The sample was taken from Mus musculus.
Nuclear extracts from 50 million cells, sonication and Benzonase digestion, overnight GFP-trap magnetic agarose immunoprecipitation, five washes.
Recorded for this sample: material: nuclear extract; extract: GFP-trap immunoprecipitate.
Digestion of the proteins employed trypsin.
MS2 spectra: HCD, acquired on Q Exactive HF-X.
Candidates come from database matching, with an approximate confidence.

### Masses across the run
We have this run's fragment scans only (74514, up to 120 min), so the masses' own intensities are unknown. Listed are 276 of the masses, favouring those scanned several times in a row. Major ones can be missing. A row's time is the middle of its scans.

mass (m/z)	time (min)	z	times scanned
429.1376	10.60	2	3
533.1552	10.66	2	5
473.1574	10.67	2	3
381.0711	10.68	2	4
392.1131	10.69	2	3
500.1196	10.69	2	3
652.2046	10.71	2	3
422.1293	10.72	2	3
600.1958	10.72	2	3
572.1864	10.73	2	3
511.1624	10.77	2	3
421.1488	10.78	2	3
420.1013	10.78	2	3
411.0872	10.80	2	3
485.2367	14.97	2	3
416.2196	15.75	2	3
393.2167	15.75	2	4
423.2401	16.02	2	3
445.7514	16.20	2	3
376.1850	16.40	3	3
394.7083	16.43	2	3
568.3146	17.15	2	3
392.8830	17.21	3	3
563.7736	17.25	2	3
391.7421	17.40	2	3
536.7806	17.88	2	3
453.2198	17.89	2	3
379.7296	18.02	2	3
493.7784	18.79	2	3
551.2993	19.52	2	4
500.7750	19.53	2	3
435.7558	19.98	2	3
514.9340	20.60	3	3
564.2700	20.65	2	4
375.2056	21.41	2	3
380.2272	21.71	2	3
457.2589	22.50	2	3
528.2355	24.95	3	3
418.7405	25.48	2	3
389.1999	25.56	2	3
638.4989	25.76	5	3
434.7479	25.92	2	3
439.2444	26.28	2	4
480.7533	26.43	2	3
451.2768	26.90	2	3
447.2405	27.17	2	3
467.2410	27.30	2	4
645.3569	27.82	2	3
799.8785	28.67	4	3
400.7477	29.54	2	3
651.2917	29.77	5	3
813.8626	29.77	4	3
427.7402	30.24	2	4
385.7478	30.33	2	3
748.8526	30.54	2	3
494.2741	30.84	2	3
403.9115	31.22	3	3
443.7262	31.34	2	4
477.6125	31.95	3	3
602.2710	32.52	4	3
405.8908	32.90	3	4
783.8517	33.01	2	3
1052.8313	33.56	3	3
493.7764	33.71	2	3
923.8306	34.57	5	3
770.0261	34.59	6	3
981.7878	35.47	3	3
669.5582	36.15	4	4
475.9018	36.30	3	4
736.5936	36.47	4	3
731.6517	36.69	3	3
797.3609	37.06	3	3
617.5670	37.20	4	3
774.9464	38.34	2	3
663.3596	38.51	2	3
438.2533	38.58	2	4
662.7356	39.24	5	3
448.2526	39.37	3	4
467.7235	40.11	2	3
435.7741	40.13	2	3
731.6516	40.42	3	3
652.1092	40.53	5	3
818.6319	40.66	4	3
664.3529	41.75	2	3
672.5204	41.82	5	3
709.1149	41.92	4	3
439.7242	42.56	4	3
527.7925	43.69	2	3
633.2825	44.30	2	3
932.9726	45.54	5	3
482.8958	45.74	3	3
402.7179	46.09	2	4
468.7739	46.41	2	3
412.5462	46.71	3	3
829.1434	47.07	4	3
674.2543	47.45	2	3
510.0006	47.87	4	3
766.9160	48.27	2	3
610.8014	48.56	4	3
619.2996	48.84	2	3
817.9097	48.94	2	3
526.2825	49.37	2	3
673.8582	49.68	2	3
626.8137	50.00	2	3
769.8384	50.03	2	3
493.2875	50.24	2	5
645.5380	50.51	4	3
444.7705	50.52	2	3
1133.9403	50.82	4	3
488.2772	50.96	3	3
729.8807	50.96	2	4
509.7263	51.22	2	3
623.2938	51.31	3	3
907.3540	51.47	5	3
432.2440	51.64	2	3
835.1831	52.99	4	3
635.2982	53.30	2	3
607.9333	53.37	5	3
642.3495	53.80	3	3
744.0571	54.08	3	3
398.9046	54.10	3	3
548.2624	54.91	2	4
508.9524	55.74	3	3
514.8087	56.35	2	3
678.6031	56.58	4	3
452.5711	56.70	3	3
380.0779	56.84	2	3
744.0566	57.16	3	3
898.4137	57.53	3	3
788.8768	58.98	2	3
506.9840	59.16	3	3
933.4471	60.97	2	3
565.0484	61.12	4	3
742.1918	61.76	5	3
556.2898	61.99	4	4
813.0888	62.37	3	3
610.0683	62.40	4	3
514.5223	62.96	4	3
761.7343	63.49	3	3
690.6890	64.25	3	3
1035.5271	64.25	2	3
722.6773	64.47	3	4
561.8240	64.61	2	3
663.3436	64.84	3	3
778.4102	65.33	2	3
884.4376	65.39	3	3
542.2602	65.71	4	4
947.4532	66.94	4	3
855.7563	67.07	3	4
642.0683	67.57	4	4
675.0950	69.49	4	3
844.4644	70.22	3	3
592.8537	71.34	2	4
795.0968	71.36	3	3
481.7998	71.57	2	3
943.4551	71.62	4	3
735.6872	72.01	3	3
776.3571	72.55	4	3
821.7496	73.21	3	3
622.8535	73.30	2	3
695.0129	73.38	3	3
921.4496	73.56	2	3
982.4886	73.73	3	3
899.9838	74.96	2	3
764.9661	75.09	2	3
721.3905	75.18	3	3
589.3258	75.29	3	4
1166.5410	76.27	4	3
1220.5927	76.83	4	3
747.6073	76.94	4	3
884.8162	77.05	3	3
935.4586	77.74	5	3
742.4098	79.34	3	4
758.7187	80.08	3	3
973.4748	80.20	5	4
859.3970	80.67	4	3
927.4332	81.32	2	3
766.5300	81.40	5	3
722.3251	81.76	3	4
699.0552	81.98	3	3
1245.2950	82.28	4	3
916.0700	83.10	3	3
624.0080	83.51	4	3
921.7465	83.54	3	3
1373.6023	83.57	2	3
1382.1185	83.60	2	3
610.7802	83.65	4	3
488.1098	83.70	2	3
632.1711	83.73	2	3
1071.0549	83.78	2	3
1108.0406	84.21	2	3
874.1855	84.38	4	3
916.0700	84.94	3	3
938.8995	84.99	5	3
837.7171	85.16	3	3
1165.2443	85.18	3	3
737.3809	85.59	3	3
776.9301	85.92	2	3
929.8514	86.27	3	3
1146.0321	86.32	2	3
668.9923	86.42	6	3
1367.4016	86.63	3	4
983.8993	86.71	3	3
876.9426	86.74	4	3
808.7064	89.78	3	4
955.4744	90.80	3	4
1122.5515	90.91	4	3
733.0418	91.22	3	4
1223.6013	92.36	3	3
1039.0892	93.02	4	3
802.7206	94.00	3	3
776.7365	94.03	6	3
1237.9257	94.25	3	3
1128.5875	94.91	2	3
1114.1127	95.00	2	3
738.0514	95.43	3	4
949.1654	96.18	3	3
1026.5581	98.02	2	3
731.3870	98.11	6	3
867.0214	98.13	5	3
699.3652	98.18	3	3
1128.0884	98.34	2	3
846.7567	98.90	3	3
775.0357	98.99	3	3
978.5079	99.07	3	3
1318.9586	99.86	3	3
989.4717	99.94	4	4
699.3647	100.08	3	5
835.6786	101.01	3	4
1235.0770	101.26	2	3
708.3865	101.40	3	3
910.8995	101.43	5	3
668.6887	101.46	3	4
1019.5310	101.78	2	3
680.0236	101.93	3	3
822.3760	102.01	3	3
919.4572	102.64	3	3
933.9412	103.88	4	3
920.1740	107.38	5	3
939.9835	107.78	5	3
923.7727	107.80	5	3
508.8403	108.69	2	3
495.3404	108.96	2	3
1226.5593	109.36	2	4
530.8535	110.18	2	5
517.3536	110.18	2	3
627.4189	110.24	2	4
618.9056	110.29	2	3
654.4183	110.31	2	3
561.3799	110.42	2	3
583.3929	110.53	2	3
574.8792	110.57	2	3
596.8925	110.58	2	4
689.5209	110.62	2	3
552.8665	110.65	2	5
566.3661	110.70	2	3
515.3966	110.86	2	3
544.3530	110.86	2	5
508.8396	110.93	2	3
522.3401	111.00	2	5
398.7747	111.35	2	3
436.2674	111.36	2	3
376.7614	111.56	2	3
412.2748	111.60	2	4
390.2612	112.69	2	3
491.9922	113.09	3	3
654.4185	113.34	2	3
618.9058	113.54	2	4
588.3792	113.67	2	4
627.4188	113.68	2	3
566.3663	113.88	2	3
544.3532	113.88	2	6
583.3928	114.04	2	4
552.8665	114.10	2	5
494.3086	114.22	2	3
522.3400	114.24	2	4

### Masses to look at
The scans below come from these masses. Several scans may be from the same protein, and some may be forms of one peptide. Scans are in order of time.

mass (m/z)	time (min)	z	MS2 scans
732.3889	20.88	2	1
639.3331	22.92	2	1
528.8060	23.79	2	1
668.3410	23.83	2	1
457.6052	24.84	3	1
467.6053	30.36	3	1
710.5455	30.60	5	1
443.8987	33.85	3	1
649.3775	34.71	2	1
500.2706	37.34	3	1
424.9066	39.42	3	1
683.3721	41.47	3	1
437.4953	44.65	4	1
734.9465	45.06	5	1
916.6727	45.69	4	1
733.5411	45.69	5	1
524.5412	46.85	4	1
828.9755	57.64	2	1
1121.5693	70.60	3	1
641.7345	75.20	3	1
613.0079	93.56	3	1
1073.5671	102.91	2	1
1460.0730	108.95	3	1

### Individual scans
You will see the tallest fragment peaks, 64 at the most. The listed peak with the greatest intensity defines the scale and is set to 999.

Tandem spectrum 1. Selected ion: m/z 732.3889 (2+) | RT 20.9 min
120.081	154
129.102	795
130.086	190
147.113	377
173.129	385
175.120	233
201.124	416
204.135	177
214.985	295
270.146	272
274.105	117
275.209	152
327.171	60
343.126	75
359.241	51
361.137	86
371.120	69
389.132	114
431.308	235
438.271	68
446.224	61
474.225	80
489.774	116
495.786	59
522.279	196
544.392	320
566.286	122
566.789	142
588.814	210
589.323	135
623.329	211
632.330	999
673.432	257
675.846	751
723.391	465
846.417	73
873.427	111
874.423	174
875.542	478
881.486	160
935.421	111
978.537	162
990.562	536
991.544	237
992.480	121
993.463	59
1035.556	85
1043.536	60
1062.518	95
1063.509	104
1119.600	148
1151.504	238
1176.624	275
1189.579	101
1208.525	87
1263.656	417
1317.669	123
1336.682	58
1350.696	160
Marked peaks: [(147.113, "y1+"), (275.209, "y2+"), (431.308, "y3+"), (544.392, "y4+"), (673.432, "y5+"), (875.542, "y7+"), (438.271, "y7++"), (990.562, "y8+"), (495.786, "y8++"), (1119.600, "y9+"), (1176.624, "y10+"), (588.814, "y10++"), (1263.656, "y11+"), (632.330, "y11++"), (1350.696, "y12+"), (675.846, "y12++"), (201.124, "b2+"), (474.225, "b5+"), (1189.579, "b11+"), (1317.669, "b12+"), (129.102, "y1-H2O+"), (130.086, "y1-NH3+"), (623.329, "y11-H2O++"), (270.146, "b3-H2O+"), (327.171, "b4-H2O+"), (173.129, "a2+"), (446.224, "a5+"), (723.391, "precursor-H2O++"), (274.105, "int(SGE)"), (361.137, "int(SSGE)"), (389.132, "int(SGED)")]
Interpretation: LSSGEDTTELRKK [firm, 99%]
Source protein: RNA-binding protein 27 (Rbm27, Q5SFM8)

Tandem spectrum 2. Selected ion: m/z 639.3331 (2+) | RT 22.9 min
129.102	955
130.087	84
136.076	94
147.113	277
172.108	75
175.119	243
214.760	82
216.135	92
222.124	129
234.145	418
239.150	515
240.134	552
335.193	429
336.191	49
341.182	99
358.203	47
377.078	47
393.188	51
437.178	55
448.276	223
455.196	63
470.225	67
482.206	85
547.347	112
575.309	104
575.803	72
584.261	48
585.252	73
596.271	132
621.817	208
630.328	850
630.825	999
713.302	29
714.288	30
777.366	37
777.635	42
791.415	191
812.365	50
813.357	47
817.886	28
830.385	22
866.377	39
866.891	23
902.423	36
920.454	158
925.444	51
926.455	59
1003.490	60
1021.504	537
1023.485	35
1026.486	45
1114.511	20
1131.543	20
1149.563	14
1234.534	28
Marked peaks: [(147.113, "y1+"), (234.145, "y2+"), (335.193, "y3+"), (448.276, "y4+"), (547.347, "y5+"), (791.415, "y7+"), (920.454, "y8+"), (1021.504, "y9+"), (575.309, "y10++"), (358.203, "b3+"), (830.385, "b7+"), (1131.543, "b10+"), (129.102, "y1-H2O+"), (130.087, "y1-NH3+"), (216.135, "y2-H2O+"), (1003.490, "y9-H2O+"), (239.150, "b2-H2O+"), (240.134, "b2-NH3+"), (341.182, "b3-NH3+"), (470.225, "b4-NH3+"), (584.261, "b5-H2O+"), (585.252, "b5-NH3+"), (713.302, "b6-H2O+"), (714.288, "b6-NH3+"), (812.365, "b7-H2O+"), (813.357, "b7-NH3+"), (926.455, "b8-NH3+"), (1114.511, "b10-NH3+"), (630.328, "precursor-H2O++"), (630.825, "precursor-NH3++")]
Interpretation: QKTEDEVLTSK [firm, 99%]
Source protein: Telomerase RNA component interacting RNase (Trir, Q9D735)

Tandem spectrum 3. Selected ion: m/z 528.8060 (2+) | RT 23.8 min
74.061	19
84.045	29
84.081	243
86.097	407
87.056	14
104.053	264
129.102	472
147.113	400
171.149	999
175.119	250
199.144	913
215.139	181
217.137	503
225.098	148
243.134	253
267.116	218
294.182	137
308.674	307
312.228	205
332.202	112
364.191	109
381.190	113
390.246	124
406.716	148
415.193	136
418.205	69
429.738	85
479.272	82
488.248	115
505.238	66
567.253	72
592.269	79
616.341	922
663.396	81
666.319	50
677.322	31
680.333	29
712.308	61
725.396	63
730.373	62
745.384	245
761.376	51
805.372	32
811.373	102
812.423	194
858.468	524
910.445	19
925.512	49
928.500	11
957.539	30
Marked peaks: [(147.113, "y1+"), (390.246, "y3+"), (616.341, "y5+"), (308.674, "y5++"), (745.384, "y6+"), (858.468, "y7+"), (429.738, "y7++"), (957.539, "y8+"), (479.272, "y8++"), (199.144, "b2+"), (312.228, "b3+"), (129.102, "y1-H2O+"), (364.191, "y6-H2O++"), (171.149, "a2+"), (215.139, "int(LE-CO)"), (243.134, "int(LE)"), (84.045, "E-H2O immonium"), (84.081, "K-NH3 immonium"), (86.097, "L/I immonium")]
Interpretation: VVLEPESRK [firm, 99%]
Source protein: RNA-binding protein 27 (Rbm27, Q5SFM8)

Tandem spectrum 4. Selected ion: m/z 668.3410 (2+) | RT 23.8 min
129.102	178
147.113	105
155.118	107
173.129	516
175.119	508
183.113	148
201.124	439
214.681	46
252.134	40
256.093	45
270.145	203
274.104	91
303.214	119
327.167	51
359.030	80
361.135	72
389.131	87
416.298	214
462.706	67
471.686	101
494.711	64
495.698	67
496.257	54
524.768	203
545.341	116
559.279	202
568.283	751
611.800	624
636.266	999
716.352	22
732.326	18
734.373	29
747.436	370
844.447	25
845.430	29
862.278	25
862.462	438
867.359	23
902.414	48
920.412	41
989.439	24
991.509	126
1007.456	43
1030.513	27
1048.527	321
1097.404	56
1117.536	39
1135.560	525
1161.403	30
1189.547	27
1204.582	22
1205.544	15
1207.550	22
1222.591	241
Compared with scan 1, the neutral mass is about 128.10 Da lighter. The peaks in common include scan 1's b2+ and y1+. Moved by the same mass: that scan's y3+ to 303.214 (y2+ here), y4+ to 416.298 (y3+ here), y5+ to 545.341 (y4+ here), y7+ to 747.436 (y6+ here), y8+ to 862.462 (y7+ here).
Marked peaks: [(147.113, "y1+"), (303.214, "y2+"), (416.298, "y3+"), (545.341, "y4+"), (747.436, "y6+"), (862.462, "y7+"), (991.509, "y8+"), (496.257, "y8++"), (1048.527, "y9+"), (524.768, "y9++"), (1135.560, "y10+"), (568.283, "y10++"), (1222.591, "y11+"), (611.800, "y11++"), (201.124, "b2+"), (129.102, "y1-H2O+"), (844.447, "y7-H2O+"), (845.430, "y7-NH3+"), (1030.513, "y9-H2O+"), (559.279, "y10-H2O++"), (1204.582, "y11-H2O+"), (183.113, "b2-H2O+"), (270.145, "b3-H2O+"), (327.167, "b4-H2O+"), (173.129, "a2+"), (256.093, "int(SGE-H2O)"), (274.104, "int(SGE)"), (361.135, "int(SSGE)"), (389.131, "int(SGED)")]
Interpretation: LSSGEDTTELRK [firm, 99%]
Source protein: RNA-binding protein 27 (Rbm27, Q5SFM8)

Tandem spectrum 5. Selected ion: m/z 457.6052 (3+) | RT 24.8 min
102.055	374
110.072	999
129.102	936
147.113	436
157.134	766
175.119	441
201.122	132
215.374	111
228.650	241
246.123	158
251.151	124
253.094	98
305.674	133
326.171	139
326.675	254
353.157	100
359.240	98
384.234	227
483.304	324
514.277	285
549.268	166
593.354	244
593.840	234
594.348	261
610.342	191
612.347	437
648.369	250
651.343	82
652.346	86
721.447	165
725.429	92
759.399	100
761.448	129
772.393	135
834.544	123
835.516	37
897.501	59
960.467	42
Marked peaks: [(175.119, "y1+"), (359.240, "y3+"), (228.650, "y4++"), (593.354, "y5+"), (721.447, "y6+"), (593.840, "y10++"), (897.501, "b8-H2O+"), (157.134, "a2+"), (353.157, "int(NTH)"), (110.072, "H immonium")]
Interpretation: ALNTHLKHPAIR [firm, 99%]
Source protein: tRNA pseudouridine synthase-like 1 (Pusl1, A2ADA5)

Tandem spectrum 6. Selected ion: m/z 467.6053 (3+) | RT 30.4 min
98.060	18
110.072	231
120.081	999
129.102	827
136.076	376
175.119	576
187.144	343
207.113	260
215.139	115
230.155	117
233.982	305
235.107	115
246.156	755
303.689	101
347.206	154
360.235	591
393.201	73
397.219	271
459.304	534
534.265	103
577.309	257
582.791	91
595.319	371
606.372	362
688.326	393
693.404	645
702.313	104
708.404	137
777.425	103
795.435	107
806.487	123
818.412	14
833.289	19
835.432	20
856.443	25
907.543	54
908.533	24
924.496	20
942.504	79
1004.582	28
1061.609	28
Marked peaks: [(175.119, "y1+"), (360.235, "y3+"), (459.304, "y4+"), (230.155, "y4++"), (606.372, "y5+"), (303.689, "y5++"), (693.404, "y6+"), (347.206, "y6++"), (806.487, "y7+"), (907.543, "y8+"), (1004.582, "y9+"), (1061.609, "y10+"), (397.219, "b5+"), (595.319, "b7+"), (708.404, "b8+"), (795.435, "b9+"), (942.504, "b10+"), (577.309, "b7-H2O+"), (777.425, "b9-H2O+"), (924.496, "b10-H2O+"), (187.144, "int(TL-CO)"), (207.113, "int(SF-CO)"), (215.139, "int(TL)"), (235.107, "int(SF)"), (120.081, "F immonium")]
Interpretation: KGGPGPTLSFVGKR [firm, 99%]
Source protein: Telomerase RNA component interacting RNase (Trir, Q9D735)

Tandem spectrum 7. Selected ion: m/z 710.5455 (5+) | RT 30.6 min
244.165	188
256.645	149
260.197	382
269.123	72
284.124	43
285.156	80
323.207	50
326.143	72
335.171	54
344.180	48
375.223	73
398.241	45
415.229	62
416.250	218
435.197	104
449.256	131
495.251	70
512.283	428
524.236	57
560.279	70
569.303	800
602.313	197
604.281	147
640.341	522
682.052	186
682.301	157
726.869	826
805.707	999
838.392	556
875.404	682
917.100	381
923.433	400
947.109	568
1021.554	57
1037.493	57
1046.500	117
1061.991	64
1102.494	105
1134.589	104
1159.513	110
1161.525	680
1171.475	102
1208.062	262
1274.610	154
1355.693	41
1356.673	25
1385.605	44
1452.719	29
Marked peaks: [(244.165, "y2+"), (415.229, "y4+"), (512.283, "y5+"), (256.645, "y5++"), (569.303, "y6+"), (285.156, "y6++"), (640.341, "y7+"), (1134.589, "y13+"), (524.236, "b12+++"), (1208.062, "b20++"), (805.707, "b20+++"), (495.251, "y5-NH3+"), (269.123, "int(PGN)"), (326.143, "int(GPGN)")]
Interpretation: MEEEQRQRQEEPPPGPQRPDPPASAAAGPGNPK [tentative, 60%]
Source protein: Telomerase RNA component interacting RNase (Trir, Q9D735), if the peptide is right
Probably mixed in: TLEENKEEEGPEPPKAEAQEGEPTAK/4 at m/z 710.09, with b3+ 344.180, y4+ 416.250, y6+ 602.313, b9+ 1102.494, b10+ 1159.513, b12+ 1385.605

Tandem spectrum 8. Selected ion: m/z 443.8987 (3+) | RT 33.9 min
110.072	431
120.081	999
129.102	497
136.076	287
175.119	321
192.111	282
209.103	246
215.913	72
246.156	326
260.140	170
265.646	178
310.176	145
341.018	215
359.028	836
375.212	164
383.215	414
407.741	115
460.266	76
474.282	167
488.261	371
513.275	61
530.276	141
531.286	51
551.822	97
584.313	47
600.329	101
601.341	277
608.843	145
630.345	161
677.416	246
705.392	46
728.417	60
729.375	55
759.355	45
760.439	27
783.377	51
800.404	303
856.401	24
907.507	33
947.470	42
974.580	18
Marked peaks: [(175.119, "y1+"), (246.156, "y2+"), (383.215, "y3+"), (192.111, "y3++"), (530.276, "y4+"), (265.646, "y4++"), (759.355, "y6+"), (856.401, "y7+"), (375.212, "b3+"), (474.282, "b4+"), (800.404, "b7+"), (947.470, "b8+"), (783.377, "b7-NH3+"), (209.103, "int(HA)"), (110.072, "H immonium"), (120.081, "F immonium")]
Interpretation: AFRVPNDFHAR [firm, 99%]
Source protein: tRNA pseudouridine synthase-like 1 (Pusl1, A2ADA5)

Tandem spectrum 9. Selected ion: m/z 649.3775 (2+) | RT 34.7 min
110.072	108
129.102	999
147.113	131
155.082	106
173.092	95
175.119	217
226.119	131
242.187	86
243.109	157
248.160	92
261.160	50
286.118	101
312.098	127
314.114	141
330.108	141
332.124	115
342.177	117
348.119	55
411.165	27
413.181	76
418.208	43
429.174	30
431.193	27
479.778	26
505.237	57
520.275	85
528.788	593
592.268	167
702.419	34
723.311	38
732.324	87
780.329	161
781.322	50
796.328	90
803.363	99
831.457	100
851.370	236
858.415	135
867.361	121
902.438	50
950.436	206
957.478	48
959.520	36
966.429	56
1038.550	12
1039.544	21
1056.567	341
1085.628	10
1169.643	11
Marked peaks: [(147.113, "y1+"), (248.160, "y2+"), (702.419, "y6+"), (831.457, "y7+"), (959.520, "y8+"), (1056.567, "y9+"), (528.788, "y9++"), (1169.643, "y10+"), (242.187, "b2+"), (129.102, "y1-H2O+"), (1038.550, "y9-H2O+"), (1039.544, "y9-NH3+"), (520.275, "y9-NH3++"), (342.177, "int(LNN)")]
Interpretation: KIPQELNNITK [firm, 99%]
Source protein: RNA-binding protein 27 (Rbm27, Q5SFM8)

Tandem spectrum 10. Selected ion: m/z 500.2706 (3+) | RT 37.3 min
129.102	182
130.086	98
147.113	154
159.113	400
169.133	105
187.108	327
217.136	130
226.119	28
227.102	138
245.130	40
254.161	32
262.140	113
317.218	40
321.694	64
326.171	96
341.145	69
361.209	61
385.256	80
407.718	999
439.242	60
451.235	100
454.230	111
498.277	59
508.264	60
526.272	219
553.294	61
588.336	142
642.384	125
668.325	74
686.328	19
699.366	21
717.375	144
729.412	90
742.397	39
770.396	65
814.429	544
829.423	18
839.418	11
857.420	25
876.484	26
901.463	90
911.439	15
Marked peaks: [(147.113, "y1+"), (317.218, "y3+"), (159.113, "y3++"), (642.384, "y6+"), (321.694, "y6++"), (729.412, "y7+"), (876.484, "y8+"), (254.161, "b2+"), (439.242, "b4+"), (526.272, "b5+"), (770.396, "b7+"), (857.420, "b8+"), (129.102, "y1-H2O+"), (130.086, "y1-NH3+"), (508.264, "b5-H2O+"), (839.418, "b8-H2O+"), (498.277, "a5+"), (742.397, "a7+"), (326.171, "int(PEV)")]
Interpretation: RPGQSPFSPEVVAK [firm, 99%]
Source protein: tRNA pseudouridine synthase-like 1 (Pusl1, A2ADA5)
Probably mixed in: VSPENLVDK/2 at m/z 500.77, with b2+ 187.108, y2+ 262.140, y3+ 361.209, y5+ 588.336, y6+ 717.375, y7+ 814.429, y8+ 901.463

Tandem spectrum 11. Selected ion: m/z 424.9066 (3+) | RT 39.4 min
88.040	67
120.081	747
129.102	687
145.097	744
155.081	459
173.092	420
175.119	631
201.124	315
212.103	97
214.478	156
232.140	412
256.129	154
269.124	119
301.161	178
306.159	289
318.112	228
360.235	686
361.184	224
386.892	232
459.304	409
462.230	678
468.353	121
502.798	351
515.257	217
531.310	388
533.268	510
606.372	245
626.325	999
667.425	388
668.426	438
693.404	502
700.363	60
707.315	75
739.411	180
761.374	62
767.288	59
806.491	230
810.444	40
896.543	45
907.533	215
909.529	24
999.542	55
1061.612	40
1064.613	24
Relative to scan 6, this peptide measures about 128.10 Da lighter. The peaks in common include scan 6's y1+, y3+, y4+, y5+, y6+, y7+, y8+ and y10+. Shifted by that mass: that scan's b5+ to 269.124 (b4+ here).
Marked peaks: [(175.119, "y1+"), (360.235, "y3+"), (459.304, "y4+"), (606.372, "y5+"), (693.404, "y6+"), (806.491, "y7+"), (907.533, "y8+"), (502.798, "y9++"), (1061.612, "y10+"), (531.310, "y10++"), (386.892, "y11+++"), (212.103, "b3+"), (269.124, "b4+"), (256.129, "int(GPT)"), (120.081, "F immonium")]
Interpretation: GGPGPTLSFVGKR [firm, 99%]
Source protein: Telomerase RNA component interacting RNase (Trir, Q9D735)
Probably mixed in: GRSPLDLATEGR/3 at m/z 424.56, with y2+ 232.140, b3+ 301.161, y3+ 361.184, y4+ 462.230, y5+ 533.268, b6+ 626.325, b7+ 739.411, y7+ 761.374, b8+ 810.444

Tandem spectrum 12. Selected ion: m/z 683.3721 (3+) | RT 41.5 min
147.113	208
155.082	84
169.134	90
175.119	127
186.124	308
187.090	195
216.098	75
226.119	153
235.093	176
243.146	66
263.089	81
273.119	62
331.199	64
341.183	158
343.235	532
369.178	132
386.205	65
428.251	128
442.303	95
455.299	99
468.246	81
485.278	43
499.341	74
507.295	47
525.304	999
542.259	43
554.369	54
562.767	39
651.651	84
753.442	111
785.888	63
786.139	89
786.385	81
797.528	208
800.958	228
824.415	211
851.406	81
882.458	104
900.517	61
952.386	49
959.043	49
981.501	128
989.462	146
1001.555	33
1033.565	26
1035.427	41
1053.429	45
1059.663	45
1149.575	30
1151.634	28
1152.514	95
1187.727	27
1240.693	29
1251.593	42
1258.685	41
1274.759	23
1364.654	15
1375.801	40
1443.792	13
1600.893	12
Marked peaks: [(147.113, "y1+"), (343.235, "y3+"), (442.303, "y4+"), (797.528, "y7+"), (1059.663, "y9+"), (1187.727, "y11+"), (1274.759, "y12+"), (1375.801, "y13+"), (1600.893, "y15+"), (800.958, "y15++"), (959.043, "y18++"), (263.089, "b2+"), (989.462, "b10+"), (1152.514, "b11+"), (1251.593, "b12+"), (1364.654, "b13+"), (235.093, "a2+"), (216.098, "int(SGA)"), (455.299, "int(VLNK)"), (542.259, "int(PQTSGA)")]
Interpretation: MMGKPQTSGAYVLNKVPVK [firm, 99%]
Source protein: RNA-binding protein 27 (Rbm27, Q5SFM8)

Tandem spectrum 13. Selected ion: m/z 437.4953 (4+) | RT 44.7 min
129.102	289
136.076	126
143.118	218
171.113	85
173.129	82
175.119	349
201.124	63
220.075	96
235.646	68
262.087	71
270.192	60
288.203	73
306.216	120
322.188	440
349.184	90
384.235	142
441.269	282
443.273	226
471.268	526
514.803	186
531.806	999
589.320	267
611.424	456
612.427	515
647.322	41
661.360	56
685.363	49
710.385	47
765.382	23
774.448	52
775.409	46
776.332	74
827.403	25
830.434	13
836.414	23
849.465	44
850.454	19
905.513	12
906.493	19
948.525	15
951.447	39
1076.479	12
Marked peaks: [(175.119, "y1+"), (349.184, "y3+"), (710.385, "y6+"), (531.806, "y9++"), (589.320, "y10++"), (270.192, "b2+"), (384.235, "b3+"), (471.268, "b4+"), (685.363, "b6+"), (849.465, "y7-NH3+"), (948.525, "y8-NH3+"), (765.382, "b7-NH3+"), (443.273, "a4+"), (173.129, "int(IS-CO)"), (201.124, "int(IS)")]
Interpretation: RLNSVDPVRFTISSR [firm, 99%]
Source protein: tRNA pseudouridine synthase-like 1 (Pusl1, A2ADA5)

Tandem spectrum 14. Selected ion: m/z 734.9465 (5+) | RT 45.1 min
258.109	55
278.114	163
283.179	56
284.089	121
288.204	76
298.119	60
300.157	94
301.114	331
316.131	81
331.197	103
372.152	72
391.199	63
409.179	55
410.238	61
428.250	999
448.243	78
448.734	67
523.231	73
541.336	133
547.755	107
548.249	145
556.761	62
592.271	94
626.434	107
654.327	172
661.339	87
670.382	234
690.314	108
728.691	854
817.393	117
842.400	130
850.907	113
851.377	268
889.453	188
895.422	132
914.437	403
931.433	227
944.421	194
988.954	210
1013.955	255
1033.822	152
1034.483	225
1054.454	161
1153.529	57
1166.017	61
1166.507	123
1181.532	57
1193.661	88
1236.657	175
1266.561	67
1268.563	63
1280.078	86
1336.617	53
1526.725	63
Marked peaks: [(331.197, "y3+"), (428.250, "y4+"), (541.336, "y5+"), (670.382, "y6+"), (1526.725, "y14+"), (1033.822, "y29+++"), (301.114, "b3+"), (372.152, "b4+"), (410.238, "y4-H2O+"), (284.089, "b3-NH3+"), (258.109, "int(GEA)")]
Interpretation: NGEATVNGEENGAHAINNHSKPMEIDGDVEIPPSK [tentative, 60%]
Source protein: F-box-like/WD repeat-containing protein TBL1X (Tbl1x, Q9QXE7), if the peptide is right

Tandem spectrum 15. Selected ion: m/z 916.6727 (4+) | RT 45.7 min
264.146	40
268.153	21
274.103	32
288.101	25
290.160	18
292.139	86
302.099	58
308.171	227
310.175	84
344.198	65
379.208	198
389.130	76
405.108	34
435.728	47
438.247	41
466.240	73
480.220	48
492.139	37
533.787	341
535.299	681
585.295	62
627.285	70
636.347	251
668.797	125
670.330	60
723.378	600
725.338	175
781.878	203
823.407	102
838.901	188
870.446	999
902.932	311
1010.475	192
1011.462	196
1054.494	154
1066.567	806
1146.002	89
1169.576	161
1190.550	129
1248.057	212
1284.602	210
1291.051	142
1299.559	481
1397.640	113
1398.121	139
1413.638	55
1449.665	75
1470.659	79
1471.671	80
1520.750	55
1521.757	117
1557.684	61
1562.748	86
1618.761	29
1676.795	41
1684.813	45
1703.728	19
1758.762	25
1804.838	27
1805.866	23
Marked peaks: [(438.247, "y4+"), (535.299, "y5+"), (268.153, "y5++"), (636.347, "y6+"), (723.378, "y7+"), (870.446, "y8+"), (435.728, "y8++"), (1066.567, "y10+"), (533.787, "y10++"), (1169.576, "y11+"), (585.295, "y11++"), (1284.602, "y12+"), (1413.638, "y13+"), (1470.659, "y14+"), (1557.684, "y15+"), (1758.762, "y18+"), (308.171, "b3+"), (379.208, "b4+"), (466.240, "b5+"), (668.797, "b13++"), (1449.665, "b14+"), (725.338, "b14++"), (1562.748, "b15+"), (781.878, "b15++"), (1676.795, "b16+"), (838.901, "b16++"), (1804.838, "b17+"), (902.932, "b17++"), (1010.475, "b20++"), (1190.550, "b24++"), (1248.057, "b25++"), (1299.559, "b26++"), (290.160, "b3-H2O+"), (1291.051, "b26-NH3++"), (274.103, "int(SGE)"), (292.139, "int(PGH)"), (302.099, "int(GED)"), (344.198, "int(PVF)"), (389.130, "int(SGED)"), (405.108, "int(GEDC)"), (1471.671, "y14+ 13C")]
Interpretation: LGHASTNQSDTSHLLNQTGGSSGEDCPVFSTPGHPK [firm, 99%]
Source protein: RNA-binding protein 27 (Rbm27, Q5SFM8)

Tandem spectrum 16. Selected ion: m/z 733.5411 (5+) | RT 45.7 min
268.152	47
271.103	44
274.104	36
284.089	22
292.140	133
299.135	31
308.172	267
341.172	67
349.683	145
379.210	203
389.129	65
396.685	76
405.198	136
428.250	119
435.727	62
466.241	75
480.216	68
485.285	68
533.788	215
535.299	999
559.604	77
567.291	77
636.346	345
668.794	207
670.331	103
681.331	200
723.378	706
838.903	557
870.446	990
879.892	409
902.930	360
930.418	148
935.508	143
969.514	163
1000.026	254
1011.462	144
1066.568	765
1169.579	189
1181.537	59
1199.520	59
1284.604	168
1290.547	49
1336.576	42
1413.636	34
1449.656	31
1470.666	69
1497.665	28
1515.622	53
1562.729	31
Same neutral mass as scan 15, in a different charge state and at about the same time. Recurring here: scan 15's y8+, y8++, y10+, y10++, y11+, y12+, y13+ and y14+.
Marked peaks: [(535.299, "y5+"), (268.152, "y5++"), (636.346, "y6+"), (723.378, "y7+"), (870.446, "y8+"), (435.727, "y8++"), (969.514, "y9+"), (1066.568, "y10+"), (533.788, "y10++"), (1169.579, "y11+"), (1284.604, "y12+"), (1413.636, "y13+"), (1470.666, "y14+"), (879.892, "y18++"), (930.418, "y19++"), (308.172, "b3+"), (379.210, "b4+"), (466.241, "b5+"), (567.291, "b6+"), (681.331, "b7+"), (341.172, "b7++"), (405.198, "b8++"), (1199.520, "b12+"), (1336.576, "b13+"), (668.794, "b13++"), (838.903, "b16++"), (559.604, "b16+++"), (902.930, "b17++"), (396.685, "b8-NH3++"), (1290.547, "b26-H2O++"), (274.104, "int(SGE)"), (292.140, "int(PGH)"), (389.129, "int(SGED)")]
Interpretation: LGHASTNQSDTSHLLNQTGGSSGEDCPVFSTPGHPK [firm, 99%]
Source protein: RNA-binding protein 27 (Rbm27, Q5SFM8)

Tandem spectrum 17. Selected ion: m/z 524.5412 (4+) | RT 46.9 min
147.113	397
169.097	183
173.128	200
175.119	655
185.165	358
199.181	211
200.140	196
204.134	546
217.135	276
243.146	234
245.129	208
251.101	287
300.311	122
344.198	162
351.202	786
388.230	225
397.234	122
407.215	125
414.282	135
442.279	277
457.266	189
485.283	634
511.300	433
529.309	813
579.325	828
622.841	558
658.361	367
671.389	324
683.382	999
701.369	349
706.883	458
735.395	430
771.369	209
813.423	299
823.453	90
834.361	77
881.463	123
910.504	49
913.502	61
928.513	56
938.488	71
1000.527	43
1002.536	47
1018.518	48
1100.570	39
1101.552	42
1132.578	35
Marked peaks: [(175.119, "y1+"), (701.369, "y6+"), (457.266, "y8++"), (579.325, "y10++"), (622.841, "y11++"), (658.361, "y12++"), (706.883, "y13++"), (735.395, "y14++"), (442.279, "b4+"), (529.309, "b5+"), (683.382, "b7+"), (511.300, "b5-H2O+"), (414.282, "a4+"), (169.097, "int(PA)"), (217.135, "int(PF-CO)"), (245.129, "int(PF)"), (344.198, "int(PFV)")]
Interpretation: RVSVSPGPASPFVLPEGSRR [firm, 99%]
Source protein: tRNA pseudouridine synthase-like 1 (Pusl1, A2ADA5)

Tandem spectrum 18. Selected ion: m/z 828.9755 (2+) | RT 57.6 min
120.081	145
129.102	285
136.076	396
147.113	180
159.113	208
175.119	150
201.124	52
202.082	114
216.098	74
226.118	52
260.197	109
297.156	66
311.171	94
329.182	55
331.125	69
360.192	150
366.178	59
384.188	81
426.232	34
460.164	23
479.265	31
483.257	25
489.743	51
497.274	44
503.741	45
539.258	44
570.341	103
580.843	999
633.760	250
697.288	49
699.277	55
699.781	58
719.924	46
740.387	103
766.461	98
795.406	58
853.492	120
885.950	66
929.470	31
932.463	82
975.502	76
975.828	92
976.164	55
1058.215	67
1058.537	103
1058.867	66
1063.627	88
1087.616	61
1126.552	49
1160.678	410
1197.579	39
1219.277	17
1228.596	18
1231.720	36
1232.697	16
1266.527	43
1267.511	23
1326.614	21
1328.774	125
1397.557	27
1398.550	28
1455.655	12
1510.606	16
Marked peaks: [(175.119, "y1+"), (570.341, "y5+"), (766.461, "y7+"), (853.492, "y8+"), (1063.627, "y10+"), (1160.678, "y11+"), (580.843, "y11++"), (1231.720, "y12+"), (1328.774, "y13+"), (201.124, "b2+"), (329.182, "b3+"), (426.232, "b4+"), (497.274, "b5+"), (1087.616, "b11+"), (311.171, "b3-H2O+"), (479.265, "b5-H2O+"), (216.098, "int(SQ)"), (226.118, "int(QP)"), (297.156, "int(QPA)"), (384.188, "int(SQPA)")]
Interpretation: LSQPAPPISPVPVAQR [firm, 99%]
Source protein: Taperin (Tprn, A2AI08)

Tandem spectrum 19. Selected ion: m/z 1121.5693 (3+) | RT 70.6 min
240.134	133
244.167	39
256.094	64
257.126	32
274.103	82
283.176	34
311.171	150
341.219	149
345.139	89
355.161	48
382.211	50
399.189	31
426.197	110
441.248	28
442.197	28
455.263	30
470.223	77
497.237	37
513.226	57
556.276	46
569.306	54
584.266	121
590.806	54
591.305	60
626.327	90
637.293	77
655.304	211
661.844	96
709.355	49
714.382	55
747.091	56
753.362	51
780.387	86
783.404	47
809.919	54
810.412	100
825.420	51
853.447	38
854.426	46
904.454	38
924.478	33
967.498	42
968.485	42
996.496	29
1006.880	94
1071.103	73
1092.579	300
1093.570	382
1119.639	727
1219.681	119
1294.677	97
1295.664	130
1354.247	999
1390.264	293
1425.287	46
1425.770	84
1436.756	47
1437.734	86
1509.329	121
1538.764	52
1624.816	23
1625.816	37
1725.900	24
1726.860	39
Marked peaks: [(244.167, "y2+"), (341.219, "y3+"), (455.263, "y4+"), (783.404, "y7+"), (854.426, "y8+"), (1093.570, "y11+"), (1295.664, "y13+"), (1437.734, "y15+"), (1538.764, "y16+"), (1625.816, "y17+"), (1726.860, "y18+"), (441.248, "b4+"), (569.306, "b5+"), (825.420, "b8+"), (967.498, "b10+")]
Interpretation: LAQQQANAAAAAAAAAATATSTAATTPAAAAQQ(+0.98)NPPK [tentative, 40%] or LAQQQANAAAAAAAAAATATSTAATTPAAAAQ(+0.98)QNPPK [tentative, 40%] or LAQQQANAAAAAAAAAATATSTAATTPAAAAQQN(+0.98)PPK [speculative, 5%]
Source protein: F-box-like/WD repeat-containing protein TBL1X (Tbl1x, Q9QXE7)

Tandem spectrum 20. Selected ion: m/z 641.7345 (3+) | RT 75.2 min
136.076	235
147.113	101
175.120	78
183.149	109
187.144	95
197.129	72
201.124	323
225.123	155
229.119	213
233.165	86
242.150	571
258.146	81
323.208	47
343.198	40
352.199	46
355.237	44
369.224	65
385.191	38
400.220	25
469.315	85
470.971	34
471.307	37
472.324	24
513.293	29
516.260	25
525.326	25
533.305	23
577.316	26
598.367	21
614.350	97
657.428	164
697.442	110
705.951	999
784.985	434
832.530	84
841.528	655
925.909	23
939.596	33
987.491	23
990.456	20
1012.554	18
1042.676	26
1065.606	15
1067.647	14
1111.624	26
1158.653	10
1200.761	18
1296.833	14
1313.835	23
Marked peaks: [(175.120, "y1+"), (369.224, "y3+"), (1313.835, "y12+"), (657.428, "y12++"), (705.951, "y13++"), (784.985, "y15++"), (841.528, "y16++"), (242.150, "b2+"), (355.237, "b3+"), (513.293, "b5+"), (352.199, "y3-NH3+"), (1296.833, "y12-NH3+"), (697.442, "y13-NH3++"), (832.530, "y16-H2O++"), (225.123, "b2-NH3+"), (197.129, "int(VP)"), (400.220, "int(QLGT)")]
Interpretation: LQLGTPPPLLAAR(+14.02)LVPPR [speculative, 35%]
Source protein: RNA-binding protein 27 (Rbm27, Q5SFM8), if the peptide is right

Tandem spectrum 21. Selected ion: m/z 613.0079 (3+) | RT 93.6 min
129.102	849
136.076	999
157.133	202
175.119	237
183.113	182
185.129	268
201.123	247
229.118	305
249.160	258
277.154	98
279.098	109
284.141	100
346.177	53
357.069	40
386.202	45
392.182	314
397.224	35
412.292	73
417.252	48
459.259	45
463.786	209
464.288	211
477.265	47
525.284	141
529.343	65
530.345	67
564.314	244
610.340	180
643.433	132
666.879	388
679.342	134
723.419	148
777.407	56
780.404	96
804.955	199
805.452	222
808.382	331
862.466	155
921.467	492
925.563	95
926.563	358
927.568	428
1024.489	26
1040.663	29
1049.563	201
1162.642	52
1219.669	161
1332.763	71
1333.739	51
Marked peaks: [(175.119, "y1+"), (564.314, "y4+"), (679.342, "y5+"), (808.382, "y6+"), (921.467, "y7+"), (1049.563, "y8+"), (525.284, "y8++"), (1162.642, "y9+"), (1219.669, "y10+"), (610.340, "y10++"), (1332.763, "y11+"), (666.879, "y11++"), (723.419, "y12++"), (804.955, "y13++"), (862.466, "y14++"), (229.118, "b2+"), (392.182, "b3+"), (201.123, "a2+"), (249.160, "int(YI-CO)"), (277.154, "int(YI)"), (279.098, "int(DY)"), (412.292, "int(LGLK)"), (136.076, "Y immonium"), (805.452, "y13++ 13C")]
Interpretation: LDYILGLKIEDFLER [firm, 99%]
Source protein: Small ribosomal subunit protein uS4 (Rps9, Q6ZWN5)

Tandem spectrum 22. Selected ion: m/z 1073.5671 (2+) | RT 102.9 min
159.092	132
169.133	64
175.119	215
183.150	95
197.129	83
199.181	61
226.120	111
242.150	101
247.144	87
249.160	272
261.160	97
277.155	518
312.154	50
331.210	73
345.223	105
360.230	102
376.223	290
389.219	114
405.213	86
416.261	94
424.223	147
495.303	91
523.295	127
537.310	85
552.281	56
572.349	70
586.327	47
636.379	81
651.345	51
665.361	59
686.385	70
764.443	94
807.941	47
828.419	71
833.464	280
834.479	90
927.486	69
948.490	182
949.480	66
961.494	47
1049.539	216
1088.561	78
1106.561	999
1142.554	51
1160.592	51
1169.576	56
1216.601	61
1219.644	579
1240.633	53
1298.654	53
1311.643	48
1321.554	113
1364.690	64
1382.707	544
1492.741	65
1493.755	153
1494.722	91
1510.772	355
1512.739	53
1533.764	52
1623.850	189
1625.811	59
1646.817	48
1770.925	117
Marked peaks: [(175.119, "y1+"), (345.223, "y3+"), (416.261, "y4+"), (572.349, "y6+"), (686.385, "y7+"), (833.464, "y8+"), (948.490, "y9+"), (1049.539, "y10+"), (1106.561, "y11+"), (1219.644, "y12+"), (1382.707, "y13+"), (1510.772, "y14+"), (1623.850, "y15+"), (1770.925, "y16+"), (277.155, "b2+"), (376.223, "b3+"), (523.295, "b4+"), (636.379, "b5+"), (764.443, "b6+"), (927.486, "b7+"), (1088.561, "y11-H2O+"), (1364.690, "y13-H2O+"), (1492.741, "y14-H2O+"), (1493.755, "y14-NH3+"), (249.160, "a2+"), (242.150, "int(LQ)"), (247.144, "int(VF)"), (261.160, "int(FL)"), (360.230, "int(LVF)"), (389.219, "int(FLQ)"), (405.213, "int(LQY)"), (552.281, "int(FLQY)")]
Interpretation: YLVFLQYLGTDFNGVAAVR [firm, 99%]
Source protein: tRNA pseudouridine synthase-like 1 (Pusl1, A2ADA5)

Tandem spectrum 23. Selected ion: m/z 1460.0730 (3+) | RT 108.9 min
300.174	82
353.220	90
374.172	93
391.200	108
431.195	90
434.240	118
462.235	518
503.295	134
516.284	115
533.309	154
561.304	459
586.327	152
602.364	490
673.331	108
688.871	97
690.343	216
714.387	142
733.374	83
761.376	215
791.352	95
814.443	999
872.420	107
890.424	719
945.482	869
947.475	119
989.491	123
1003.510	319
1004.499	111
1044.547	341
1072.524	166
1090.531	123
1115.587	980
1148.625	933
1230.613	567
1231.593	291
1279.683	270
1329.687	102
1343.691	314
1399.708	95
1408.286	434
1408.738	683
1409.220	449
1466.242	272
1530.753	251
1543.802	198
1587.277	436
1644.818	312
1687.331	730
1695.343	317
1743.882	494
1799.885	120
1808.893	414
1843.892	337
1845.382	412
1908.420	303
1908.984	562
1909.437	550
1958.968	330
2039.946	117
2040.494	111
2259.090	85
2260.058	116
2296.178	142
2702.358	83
Marked peaks: [(503.295, "y4+"), (602.364, "y5+"), (814.443, "y7+"), (945.482, "y8+"), (1044.547, "y9+"), (1115.587, "y10+"), (1230.613, "y11+"), (1343.691, "y12+"), (1543.802, "y14+"), (1148.625, "y21++"), (1279.683, "y23++"), (1587.277, "y29++"), (1687.331, "y31++"), (1743.882, "y32++"), (1908.420, "y35++"), (462.235, "b4+"), (561.304, "b5+"), (690.343, "b6+"), (761.376, "b7+"), (890.424, "b8+"), (1003.510, "b9+"), (1090.531, "b10+"), (1399.708, "y26-NH3++"), (1799.885, "y33-NH3++"), (673.331, "b6-NH3+"), (872.420, "b8-H2O+"), (1072.524, "b10-H2O+"), (434.240, "a4+"), (533.309, "a5+"), (391.200, "int(QYV)")]
Interpretation: GLQYVEAEISINEDGTVFDGRPIESLSLIDAVMPDVVQTR with an M+2 precursor [good, 90%]
Source protein: F-box-like/WD repeat-containing protein TBL1X (Tbl1x, Q9QXE7)

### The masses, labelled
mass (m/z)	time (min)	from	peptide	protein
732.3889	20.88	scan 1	LSSGEDTTELRKK	Rbm27
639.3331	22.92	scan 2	QKTEDEVLTSK	Trir
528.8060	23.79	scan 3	VVLEPESRK	Rbm27
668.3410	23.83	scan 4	LSSGEDTTELRK	Rbm27
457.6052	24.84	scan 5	ALNTHLKHPAIR	Pusl1
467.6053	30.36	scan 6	KGGPGPTLSFVGKR	Trir
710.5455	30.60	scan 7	MEEEQRQRQEEPPPGPQRPDPPASAAAGPGNPK (uncertain)	Trir, if the peptide is right
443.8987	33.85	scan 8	AFRVPNDFHAR	Pusl1
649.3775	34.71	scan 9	KIPQELNNITK	Rbm27
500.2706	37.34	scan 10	RPGQSPFSPEVVAK	Pusl1
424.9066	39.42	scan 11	GGPGPTLSFVGKR	Trir
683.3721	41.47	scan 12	MMGKPQTSGAYVLNKVPVK	Rbm27
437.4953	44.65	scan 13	RLNSVDPVRFTISSR	Pusl1
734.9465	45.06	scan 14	NGEATVNGEENGAHAINNHSKPMEIDGDVEIPPSK (uncertain)	Tbl1x, if the peptide is right
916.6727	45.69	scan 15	LGHASTNQSDTSHLLNQTGGSSGEDCPVFSTPGHPK	Rbm27
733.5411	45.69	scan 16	LGHASTNQSDTSHLLNQTGGSSGEDCPVFSTPGHPK	Rbm27
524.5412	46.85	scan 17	RVSVSPGPASPFVLPEGSRR	Pusl1
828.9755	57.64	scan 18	LSQPAPPISPVPVAQR	Tprn
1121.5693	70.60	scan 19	LAQQQANAAAAAAAAAATATSTAATTPAAAAQQ(+0.98)NPPK (site uncertain)	Tbl1x
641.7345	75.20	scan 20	LQLGTPPPLLAAR(+14.02)LVPPR (only a guess)	Rbm27, if the peptide is right
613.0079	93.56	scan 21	LDYILGLKIEDFLER	Rps9
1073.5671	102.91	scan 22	YLVFLQYLGTDFNGVAAVR	Pusl1
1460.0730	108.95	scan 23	GLQYVEAEISINEDGTVFDGRPIESLSLIDAVMPDVVQTR with an M+2 precursor	Tbl1x

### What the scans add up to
- Scans 1, 3, 4, 9, 12, 15 and 16: 6 peptides of RNA-binding protein 27 (Rbm27, Q5SFM8). These scans cover residues 554-562, 606-616, 731-749, 752-787 and 914-926 of its 1060 residues. Scan 20 may belong here too.
- Scans 2, 6 and 11: 3 peptides of Telomerase RNA component interacting RNase (Trir, Q9D735). These scans cover residues 103-116 and 133-143 of its 173 residues. Scan 7 may belong here too.
- Scans 5, 8, 10, 13, 17 and 22: 6 peptides of tRNA pseudouridine synthase-like 1 (Pusl1, A2ADA5). These scans cover residues 14-32, 50-64, 83-108, 112-122 and 197-216 of its 291 residues.
- Scans 19 and 23: 2 peptides of F-box-like/WD repeat-containing protein TBL1X (Tbl1x, Q9QXE7). These scans cover residues 56-95 and 103-139 of its 527 residues. Scan 14 may belong here too.